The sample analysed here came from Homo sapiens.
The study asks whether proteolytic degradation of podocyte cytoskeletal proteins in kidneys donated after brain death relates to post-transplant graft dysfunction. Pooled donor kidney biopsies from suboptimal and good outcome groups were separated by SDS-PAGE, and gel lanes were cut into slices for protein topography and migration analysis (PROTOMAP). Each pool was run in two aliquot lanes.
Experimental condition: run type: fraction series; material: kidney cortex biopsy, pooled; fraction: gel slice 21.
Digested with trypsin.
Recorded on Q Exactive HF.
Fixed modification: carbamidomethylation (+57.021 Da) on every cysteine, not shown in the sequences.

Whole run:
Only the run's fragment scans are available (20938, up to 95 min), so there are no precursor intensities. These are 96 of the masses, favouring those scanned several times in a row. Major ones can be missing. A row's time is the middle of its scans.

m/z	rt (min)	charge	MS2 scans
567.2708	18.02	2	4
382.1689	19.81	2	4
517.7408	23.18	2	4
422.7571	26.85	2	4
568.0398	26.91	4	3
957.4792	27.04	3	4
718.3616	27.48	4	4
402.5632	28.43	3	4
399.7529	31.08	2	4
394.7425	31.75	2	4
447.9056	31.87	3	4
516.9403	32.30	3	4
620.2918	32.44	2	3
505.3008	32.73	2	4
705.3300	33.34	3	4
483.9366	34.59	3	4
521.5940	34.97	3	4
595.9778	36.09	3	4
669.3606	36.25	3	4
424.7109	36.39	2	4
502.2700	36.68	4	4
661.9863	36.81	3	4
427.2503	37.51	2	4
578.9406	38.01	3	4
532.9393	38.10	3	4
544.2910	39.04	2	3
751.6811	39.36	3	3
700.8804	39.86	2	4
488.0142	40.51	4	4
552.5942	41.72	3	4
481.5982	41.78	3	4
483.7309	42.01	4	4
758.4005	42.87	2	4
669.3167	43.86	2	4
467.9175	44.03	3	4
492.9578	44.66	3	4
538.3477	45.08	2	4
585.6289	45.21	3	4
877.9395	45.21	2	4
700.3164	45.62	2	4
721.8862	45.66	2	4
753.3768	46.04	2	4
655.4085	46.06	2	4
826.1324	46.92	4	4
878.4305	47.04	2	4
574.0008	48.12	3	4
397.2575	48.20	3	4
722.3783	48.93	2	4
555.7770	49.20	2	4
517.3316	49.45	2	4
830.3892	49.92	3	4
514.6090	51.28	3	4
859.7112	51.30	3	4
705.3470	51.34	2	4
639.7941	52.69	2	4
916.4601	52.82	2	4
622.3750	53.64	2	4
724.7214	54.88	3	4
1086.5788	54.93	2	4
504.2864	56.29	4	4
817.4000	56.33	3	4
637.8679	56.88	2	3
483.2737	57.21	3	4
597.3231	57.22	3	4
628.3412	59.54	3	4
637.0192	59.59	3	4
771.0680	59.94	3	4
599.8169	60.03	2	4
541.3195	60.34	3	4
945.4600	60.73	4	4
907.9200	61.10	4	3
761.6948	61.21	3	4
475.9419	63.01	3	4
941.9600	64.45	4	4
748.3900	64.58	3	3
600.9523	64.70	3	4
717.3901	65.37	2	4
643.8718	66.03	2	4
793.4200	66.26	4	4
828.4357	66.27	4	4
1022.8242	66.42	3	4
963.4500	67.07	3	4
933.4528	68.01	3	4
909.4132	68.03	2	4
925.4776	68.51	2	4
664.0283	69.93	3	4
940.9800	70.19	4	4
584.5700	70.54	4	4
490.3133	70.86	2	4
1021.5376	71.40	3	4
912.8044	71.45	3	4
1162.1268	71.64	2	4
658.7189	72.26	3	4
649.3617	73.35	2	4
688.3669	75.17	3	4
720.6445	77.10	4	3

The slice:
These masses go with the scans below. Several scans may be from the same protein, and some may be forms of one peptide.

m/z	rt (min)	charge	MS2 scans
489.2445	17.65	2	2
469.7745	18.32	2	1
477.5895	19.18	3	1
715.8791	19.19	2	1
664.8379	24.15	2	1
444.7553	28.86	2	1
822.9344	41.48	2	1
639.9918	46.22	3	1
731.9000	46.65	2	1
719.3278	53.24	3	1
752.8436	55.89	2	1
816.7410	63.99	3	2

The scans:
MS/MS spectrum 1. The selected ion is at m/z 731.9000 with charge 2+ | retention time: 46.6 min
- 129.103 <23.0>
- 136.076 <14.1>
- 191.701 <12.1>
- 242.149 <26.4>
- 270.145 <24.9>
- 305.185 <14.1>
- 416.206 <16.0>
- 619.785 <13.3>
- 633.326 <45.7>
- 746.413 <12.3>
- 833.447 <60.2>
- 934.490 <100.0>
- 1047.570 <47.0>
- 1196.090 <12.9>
Annotation: 242.149 [internal LQ], 270.145 [b3-18], 416.206 [b4], 633.326 [y6], 746.413 [y7], 833.447 [y8], 934.490 [y9], 1047.570 [y10]
Peptide: SSLQITSIANATTR 90%
Protein: Hydroxyacyl-coenzyme A dehydrogenase, mitochondrial (HADH, Q16836)

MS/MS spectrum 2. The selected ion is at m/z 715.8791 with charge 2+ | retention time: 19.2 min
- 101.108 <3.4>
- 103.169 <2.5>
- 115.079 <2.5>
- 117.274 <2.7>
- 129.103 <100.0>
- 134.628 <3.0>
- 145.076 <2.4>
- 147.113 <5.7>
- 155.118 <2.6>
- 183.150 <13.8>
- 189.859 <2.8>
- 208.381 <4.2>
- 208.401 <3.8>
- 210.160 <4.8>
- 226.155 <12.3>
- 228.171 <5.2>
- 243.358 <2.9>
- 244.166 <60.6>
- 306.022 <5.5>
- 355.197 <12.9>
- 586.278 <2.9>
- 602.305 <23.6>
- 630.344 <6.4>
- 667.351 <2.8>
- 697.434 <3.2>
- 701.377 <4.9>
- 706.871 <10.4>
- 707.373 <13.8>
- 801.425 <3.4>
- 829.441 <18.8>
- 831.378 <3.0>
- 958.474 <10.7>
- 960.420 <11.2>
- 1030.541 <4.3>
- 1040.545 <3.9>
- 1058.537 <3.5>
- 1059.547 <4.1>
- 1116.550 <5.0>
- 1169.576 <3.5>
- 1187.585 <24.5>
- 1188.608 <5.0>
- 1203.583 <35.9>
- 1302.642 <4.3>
Annotation: 101.108 [a1], 129.103 [y1-18], 147.113 [y1], 210.160 [b2-18], 226.155 [y2-18], 228.171 [b2], 244.166 [y2], 355.197 [y3-18], 602.305 [b6], 630.344 [y5], 701.377 [y6], 706.871 [precursor-18^2+], 707.373 [precursor-17^2+], 801.425 [b9], 829.441 [y8], 958.474 [y9], 1040.545 [b11-18], 1058.537 [b11], 1059.547 [b11 isotope], 1116.550 [y11], 1169.576 [b12-18], 1187.585 [b12], 1203.583 [y12], 1302.642 [y13]
Peptide: KVSSAEGAAKEEPK 99%
Protein: Non-histone chromosomal protein HMG-14 (HMGN1, P05114)

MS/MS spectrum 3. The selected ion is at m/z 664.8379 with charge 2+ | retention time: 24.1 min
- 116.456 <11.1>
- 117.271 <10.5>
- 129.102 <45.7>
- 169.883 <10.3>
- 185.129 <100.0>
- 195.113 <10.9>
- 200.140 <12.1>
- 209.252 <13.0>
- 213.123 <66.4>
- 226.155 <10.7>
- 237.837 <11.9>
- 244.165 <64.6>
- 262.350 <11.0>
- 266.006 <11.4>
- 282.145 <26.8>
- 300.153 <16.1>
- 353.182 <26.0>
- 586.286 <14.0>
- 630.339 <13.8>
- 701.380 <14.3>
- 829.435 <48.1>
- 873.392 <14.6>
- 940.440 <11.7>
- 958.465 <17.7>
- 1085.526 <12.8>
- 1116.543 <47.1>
Compared with scan 2, this peptide measures about 102.08 Da lighter. The peaks in common include that scan's y2, y5, y6, y8, y9 and y11. Moved by the same mass: scan 2's b12 to 1085.526 (b11 here).
Annotation: 129.102 [y1-18], 185.129 [a2], 195.113 [b2-18], 213.123 [b2], 226.155 [y2-18], 244.165 [y2], 282.145 [b3-18], 300.153 [b3], 353.182 [b4-18], 630.339 [y5], 701.380 [y6], 829.435 [y8], 958.465 [y9], 1085.526 [b11], 1116.543 [y11]
Peptide: [+26.0157]-VSSAEGAAKEEPK 80%
Protein: Non-histone chromosomal protein HMG-14 (HMGN1, P05114), if the peptide is right

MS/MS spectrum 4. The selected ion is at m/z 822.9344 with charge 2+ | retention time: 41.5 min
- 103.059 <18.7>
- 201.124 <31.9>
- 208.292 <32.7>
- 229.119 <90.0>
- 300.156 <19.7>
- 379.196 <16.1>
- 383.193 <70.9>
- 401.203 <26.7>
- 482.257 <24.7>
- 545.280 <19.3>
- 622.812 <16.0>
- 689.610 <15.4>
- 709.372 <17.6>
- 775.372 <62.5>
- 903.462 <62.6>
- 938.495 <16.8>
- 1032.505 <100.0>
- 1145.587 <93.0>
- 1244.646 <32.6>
Annotation: 201.124 [a2], 229.119 [b2], 300.156 [b3], 383.193 [b4-18], 401.203 [b4], 482.257 [b5-18], 545.280 [y4], 775.372 [y6], 903.462 [y7], 1032.505 [y8], 1145.587 [y9], 1244.646 [y10]
Peptide: VEATVIEKTESWPR 99%
Protein: Large ribosomal subunit protein bL21m (MRPL21, Q7Z2W9)

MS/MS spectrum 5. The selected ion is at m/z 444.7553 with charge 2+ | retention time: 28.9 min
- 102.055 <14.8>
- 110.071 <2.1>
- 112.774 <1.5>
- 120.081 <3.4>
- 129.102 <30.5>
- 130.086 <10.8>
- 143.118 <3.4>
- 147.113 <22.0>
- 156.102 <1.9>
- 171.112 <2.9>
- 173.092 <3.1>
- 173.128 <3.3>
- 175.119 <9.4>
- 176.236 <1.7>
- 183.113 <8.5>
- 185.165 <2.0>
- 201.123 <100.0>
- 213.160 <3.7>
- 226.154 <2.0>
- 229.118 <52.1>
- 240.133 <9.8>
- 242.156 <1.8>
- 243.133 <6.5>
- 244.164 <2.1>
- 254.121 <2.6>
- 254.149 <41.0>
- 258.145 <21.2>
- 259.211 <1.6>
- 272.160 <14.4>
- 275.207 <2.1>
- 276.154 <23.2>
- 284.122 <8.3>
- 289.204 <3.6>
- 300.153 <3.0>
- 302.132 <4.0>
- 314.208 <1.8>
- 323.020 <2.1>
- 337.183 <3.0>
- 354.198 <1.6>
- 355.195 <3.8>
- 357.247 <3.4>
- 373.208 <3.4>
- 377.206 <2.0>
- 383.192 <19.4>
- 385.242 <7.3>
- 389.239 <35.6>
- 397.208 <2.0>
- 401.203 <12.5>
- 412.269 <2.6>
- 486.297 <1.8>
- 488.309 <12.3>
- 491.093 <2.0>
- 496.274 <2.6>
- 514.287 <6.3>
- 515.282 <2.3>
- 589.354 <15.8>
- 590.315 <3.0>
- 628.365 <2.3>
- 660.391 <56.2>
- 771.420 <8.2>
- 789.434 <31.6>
Against scan 4, this peptide measures about 756.36 Da lighter. The peaks in common include that scan's b2, b3 and b4. Moved by the same mass: that scan's y8 to 276.154 (y2 here), y9 to 389.239 (y3 here).
Annotation: 102.055 [E immonium], 129.102 [y1-18], 130.086 [y1-17], 147.113 [y1], 173.092 [internal AT], 185.165 [internal VI-28], 201.123 [a2], 213.160 [internal VI], 229.118 [b2], 243.133 [internal IE], 258.145 [y2-18], 272.160 [a3], 276.154 [y2], 284.122 [internal EAT-18], 300.153 [b3], 302.132 [internal EAT], 314.208 [internal TVI], 373.208 [a4], 383.192 [b4-18], 385.242 [internal ATVI], 389.239 [y3], 401.203 [b4], 488.309 [y4], 589.354 [y5], 660.391 [y6], 771.420 [y7-18], 789.434 [y7]
Peptide: VEATVIEK 99%
Protein: Large ribosomal subunit protein bL21m (MRPL21, Q7Z2W9)

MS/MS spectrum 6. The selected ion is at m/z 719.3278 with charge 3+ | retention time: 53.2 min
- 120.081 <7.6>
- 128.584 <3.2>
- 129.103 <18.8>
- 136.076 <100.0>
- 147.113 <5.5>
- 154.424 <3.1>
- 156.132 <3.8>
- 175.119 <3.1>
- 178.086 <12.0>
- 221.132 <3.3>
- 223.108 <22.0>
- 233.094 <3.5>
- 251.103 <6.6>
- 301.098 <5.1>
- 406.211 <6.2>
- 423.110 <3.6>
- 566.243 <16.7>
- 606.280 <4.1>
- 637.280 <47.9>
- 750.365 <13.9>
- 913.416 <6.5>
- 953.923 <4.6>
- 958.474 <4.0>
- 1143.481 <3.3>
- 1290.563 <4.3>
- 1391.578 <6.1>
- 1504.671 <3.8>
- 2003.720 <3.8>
Annotation: 120.081 [F immonium], 129.103 [y1-18], 136.076 [Y immonium], 147.113 [y1], 223.108 [a2], 233.094 [b2-18], 251.103 [b2], 406.211 [y3], 566.243 [y4], 637.280 [y5], 750.365 [y6], 1143.481 [y9], 1290.563 [y10], 1504.671 [y12]
Peptide: YSTN[+0.9840]GKITFDDYIACCVK 85%
Protein: Sorcin (SRI, P30626)

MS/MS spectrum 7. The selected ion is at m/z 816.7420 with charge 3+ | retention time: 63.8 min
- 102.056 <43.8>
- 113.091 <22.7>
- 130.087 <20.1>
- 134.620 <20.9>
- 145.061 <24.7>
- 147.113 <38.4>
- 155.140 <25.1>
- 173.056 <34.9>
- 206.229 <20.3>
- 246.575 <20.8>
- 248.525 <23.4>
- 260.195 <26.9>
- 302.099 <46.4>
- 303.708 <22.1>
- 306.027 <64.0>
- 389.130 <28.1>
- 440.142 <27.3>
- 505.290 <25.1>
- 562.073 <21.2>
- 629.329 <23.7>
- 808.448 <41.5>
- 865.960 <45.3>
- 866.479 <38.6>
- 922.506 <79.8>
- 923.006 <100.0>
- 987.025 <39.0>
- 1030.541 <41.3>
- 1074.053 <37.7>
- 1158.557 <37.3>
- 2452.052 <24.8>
Annotation: 102.056 [E immonium], 130.087 [y1-17], 145.061 [a2], 147.113 [y1], 173.056 [b2], 260.195 [y2], 302.099 [b3], 389.130 [b4], 505.290 [y5], 808.448 [y15^2+], 865.960 [y16^2+], 922.506 [y17^2+], 923.006 [y17^2+ isotope], 987.025 [y18^2+], 1030.541 [y19^2+], 1074.053 [y20^2+], 1158.557 [y22-17^2+]
Peptide: N[+0.9840]GESSELDLQGIRIDSDISGTLK 90%
Protein: Protein canopy homolog 2 (CNPY2, Q9Y2B0)

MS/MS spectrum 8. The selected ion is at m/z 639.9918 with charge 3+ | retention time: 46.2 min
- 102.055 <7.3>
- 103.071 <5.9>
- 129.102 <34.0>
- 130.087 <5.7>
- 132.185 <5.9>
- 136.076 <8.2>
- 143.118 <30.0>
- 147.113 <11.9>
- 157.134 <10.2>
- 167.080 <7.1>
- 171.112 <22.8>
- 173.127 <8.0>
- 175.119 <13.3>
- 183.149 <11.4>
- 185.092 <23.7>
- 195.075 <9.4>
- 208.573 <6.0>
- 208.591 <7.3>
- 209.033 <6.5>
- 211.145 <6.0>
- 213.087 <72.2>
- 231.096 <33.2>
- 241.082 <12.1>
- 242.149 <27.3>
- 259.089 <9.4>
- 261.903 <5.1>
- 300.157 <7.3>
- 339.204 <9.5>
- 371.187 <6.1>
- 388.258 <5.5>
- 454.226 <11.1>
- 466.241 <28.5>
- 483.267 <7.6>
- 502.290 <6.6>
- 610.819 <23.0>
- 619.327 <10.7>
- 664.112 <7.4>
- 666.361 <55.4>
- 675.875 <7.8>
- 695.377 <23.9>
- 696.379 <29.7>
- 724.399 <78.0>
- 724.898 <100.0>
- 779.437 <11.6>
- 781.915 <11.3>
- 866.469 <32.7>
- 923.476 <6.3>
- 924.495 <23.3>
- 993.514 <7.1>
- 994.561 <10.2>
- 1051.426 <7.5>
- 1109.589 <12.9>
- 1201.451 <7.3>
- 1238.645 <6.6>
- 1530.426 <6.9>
Annotation: 102.055 [a1], 136.076 [Y immonium], 175.119 [y1], 231.096 [a2], 241.082 [b2-18], 259.089 [b2], 339.204 [internal PLQ], 454.226 [internal DPLQ], 466.241 [y3], 610.819 [y10-17^2+], 619.327 [y10^2+], 666.361 [y5], 675.875 [y11^2+], 724.399 [y12^2+], 724.898 [y12^2+ isotope], 779.437 [y6], 781.915 [y13^2+], 866.469 [y7], 994.561 [y8], 1109.589 [y9]
Peptide: EEPDPLQDKSISLYQR 99%
Protein: Protein FAM210A (FAM210A, Q96ND0)

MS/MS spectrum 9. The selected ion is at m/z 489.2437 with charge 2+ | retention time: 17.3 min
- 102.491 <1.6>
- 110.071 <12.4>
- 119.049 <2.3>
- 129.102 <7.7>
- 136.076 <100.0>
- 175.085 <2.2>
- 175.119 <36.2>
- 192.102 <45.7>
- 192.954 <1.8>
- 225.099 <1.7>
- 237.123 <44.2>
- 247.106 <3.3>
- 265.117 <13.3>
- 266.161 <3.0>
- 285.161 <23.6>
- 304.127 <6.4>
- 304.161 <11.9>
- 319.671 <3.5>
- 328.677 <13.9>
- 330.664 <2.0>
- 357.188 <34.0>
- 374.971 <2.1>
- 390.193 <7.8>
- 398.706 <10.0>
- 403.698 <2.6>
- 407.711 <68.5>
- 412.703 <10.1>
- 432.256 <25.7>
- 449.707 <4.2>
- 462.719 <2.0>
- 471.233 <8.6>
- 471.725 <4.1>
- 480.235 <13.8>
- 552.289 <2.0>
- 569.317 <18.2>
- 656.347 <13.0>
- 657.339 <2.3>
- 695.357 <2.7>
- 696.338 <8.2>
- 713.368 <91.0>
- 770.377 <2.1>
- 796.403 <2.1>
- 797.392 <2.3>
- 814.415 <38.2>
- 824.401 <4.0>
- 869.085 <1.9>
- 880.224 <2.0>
Annotation: 110.071 [H immonium], 136.076 [Y immonium], 175.119 [y1], 225.099 [internal SH], 237.123 [a2], 247.106 [b2-18], 265.117 [b2], 266.161 [internal HK], 285.161 [y4^2+], 304.127 [b3-18], 304.161 [y2], 319.671 [y5-18^2+], 328.677 [y5^2+], 357.188 [y6^2+], 398.706 [y7-18^2+], 407.711 [y7^2+], 432.256 [y3], 480.235 [precursor-18^2+], 552.289 [y4-17], 569.317 [y4], 656.347 [y5], 695.357 [y6-18], 696.338 [y6-17], 713.368 [y6], 796.403 [y7-18], 797.392 [y7-17], 814.415 [y7]
Peptide: YTGSHKER 99%
Protein: Tubulin polymerization-promoting protein family member 3 (TPPP3, Q9BW30)

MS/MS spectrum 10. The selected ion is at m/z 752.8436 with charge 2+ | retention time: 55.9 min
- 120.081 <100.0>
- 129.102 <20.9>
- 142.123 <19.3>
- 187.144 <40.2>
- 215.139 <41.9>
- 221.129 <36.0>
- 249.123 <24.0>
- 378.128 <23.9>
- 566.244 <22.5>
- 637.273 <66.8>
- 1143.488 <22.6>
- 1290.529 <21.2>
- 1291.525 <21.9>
Compared with scan 6, this peptide measures about 651.29 Da lighter. Recurring here: scan 6's y4, y5 and y9.
Annotation: 120.081 [F immonium], 129.102 [y1-18], 187.144 [a2], 215.139 [b2], 221.129 [internal TF-28], 249.123 [internal TF], 378.128 [internal FDD], 566.244 [y4], 637.273 [y5], 1143.488 [y9], 1290.529 [y10], 1291.525 [y10 isotope]
Peptide: ITFDDYIACCVK 90%
Protein: Sorcin (SRI, P30626)

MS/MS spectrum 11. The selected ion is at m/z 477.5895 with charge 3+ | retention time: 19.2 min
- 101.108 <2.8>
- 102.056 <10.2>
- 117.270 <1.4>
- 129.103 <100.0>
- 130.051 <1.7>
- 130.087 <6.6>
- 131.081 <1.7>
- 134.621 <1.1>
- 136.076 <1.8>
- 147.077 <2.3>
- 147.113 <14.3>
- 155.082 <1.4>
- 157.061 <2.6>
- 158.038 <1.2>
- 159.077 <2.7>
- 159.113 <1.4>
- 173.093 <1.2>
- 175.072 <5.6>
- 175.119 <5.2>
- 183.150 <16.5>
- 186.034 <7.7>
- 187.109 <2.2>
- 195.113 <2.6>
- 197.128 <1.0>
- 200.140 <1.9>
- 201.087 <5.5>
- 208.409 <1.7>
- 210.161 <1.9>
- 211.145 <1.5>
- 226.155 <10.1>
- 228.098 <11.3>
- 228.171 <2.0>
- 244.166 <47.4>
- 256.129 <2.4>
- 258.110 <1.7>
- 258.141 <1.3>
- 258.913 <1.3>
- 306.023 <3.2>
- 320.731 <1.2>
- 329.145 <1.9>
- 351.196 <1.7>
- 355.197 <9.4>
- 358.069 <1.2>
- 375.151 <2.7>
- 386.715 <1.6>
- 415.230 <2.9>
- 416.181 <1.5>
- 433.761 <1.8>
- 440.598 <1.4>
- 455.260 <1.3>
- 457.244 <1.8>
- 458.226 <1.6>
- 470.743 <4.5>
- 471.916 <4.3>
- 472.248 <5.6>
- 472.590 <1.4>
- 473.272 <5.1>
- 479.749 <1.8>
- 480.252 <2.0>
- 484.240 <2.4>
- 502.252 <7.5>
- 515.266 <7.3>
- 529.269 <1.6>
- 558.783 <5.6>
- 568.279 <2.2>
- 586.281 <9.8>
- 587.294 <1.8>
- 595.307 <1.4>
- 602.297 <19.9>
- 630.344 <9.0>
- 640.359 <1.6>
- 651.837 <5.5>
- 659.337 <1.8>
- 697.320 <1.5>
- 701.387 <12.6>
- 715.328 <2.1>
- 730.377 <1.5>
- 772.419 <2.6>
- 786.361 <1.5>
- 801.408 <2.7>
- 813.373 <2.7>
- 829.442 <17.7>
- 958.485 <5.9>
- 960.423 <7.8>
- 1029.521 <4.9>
Same neutral mass as scan 2, at another charge and at about the same time. Recurring here: scan 2's b2, b9, y1, y2, y5, y6, y8 and y9.
Annotation: 101.108 [a1], 102.056 [E immonium], 129.103 [y1-18], 130.087 [y1-17], 131.081 [internal SA-28], 147.077 [internal SS-28], 147.113 [y1], 157.061 [internal SS-18], 159.077 [internal SA], 173.093 [internal AE-28], 175.072 [internal SS], 187.109 [y3^2+], 200.140 [internal AK], 201.087 [internal AE], 210.161 [b2-18], 211.145 [b2-17], 226.155 [y2-18], 228.171 [b2], 244.166 [y2], 258.110 [internal AEG], 329.145 [internal AEGA], 351.196 [y6^2+], 355.197 [y3-18], 375.151 [internal SSAE], 386.715 [y7^2+], 415.230 [y8^2+], 455.260 [b5-18], 458.226 [internal AKEE], 470.743 [y9-18^2+], 471.916 [precursor-17^3+], 472.248 [precursor-17^3+ isotope], 473.272 [b5], 479.749 [y9^2+], 480.252 [y9^2+ isotope], 484.240 [y4-18], 502.252 [y4], 515.266 [y10^2+], 558.783 [y11^2+], 602.297 [y12^2+], 630.344 [y5], 651.837 [y13^2+], 659.337 [b7], 701.387 [y6], 730.377 [b8], 772.419 [y7], 801.408 [b9], 829.442 [y8], 958.485 [y9], 1029.521 [y10]
Peptide: KVSSAEGAAKEEPK 99%
Protein: Non-histone chromosomal protein HMG-14 (HMGN1, P05114)

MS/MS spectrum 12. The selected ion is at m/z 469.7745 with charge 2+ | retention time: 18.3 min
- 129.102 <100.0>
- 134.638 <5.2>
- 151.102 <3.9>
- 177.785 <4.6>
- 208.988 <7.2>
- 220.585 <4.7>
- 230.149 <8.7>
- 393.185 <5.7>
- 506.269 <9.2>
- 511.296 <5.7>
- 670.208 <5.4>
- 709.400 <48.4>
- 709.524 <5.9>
Annotation: 230.149 [b2], 709.400 [y6]
Peptide: KTATFKSR 60%
Protein: Protein capicua homolog (CIC, Q96RK0), if the peptide is right

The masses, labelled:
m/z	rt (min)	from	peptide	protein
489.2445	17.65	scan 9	YTGSHKER	TPPP3
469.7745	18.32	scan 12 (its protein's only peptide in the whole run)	KTATFKSR (uncertain)	CIC, if the peptide is right (rests on one peptide)
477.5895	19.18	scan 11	KVSSAEGAAKEEPK	HMGN1
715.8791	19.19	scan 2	KVSSAEGAAKEEPK	HMGN1
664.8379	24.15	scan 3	[+26.0157]-VSSAEGAAKEEPK (uncertain)	HMGN1, if the peptide is right
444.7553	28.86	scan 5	VEATVIEK	MRPL21
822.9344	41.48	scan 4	VEATVIEKTESWPR	MRPL21
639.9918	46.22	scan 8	EEPDPLQDKSISLYQR	FAM210A
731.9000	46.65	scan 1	SSLQITSIANATTR	HADH
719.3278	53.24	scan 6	YSTN[+0.9840]GKITFDDYIACCVK	SRI
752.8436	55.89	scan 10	ITFDDYIACCVK	SRI
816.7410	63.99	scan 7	N[+0.9840]GESSELDLQGIRIDSDISGTLK	CNPY2

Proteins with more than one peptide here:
- Scans 4 and 5: 2 peptides of Large ribosomal subunit protein bL21m (MRPL21, Q7Z2W9). These scans cover residues 156-169 of its 205 residues.
- Scans 6 and 10: 2 peptides of Sorcin (SRI, P30626). These scans cover residues 148-165 of its 198 residues.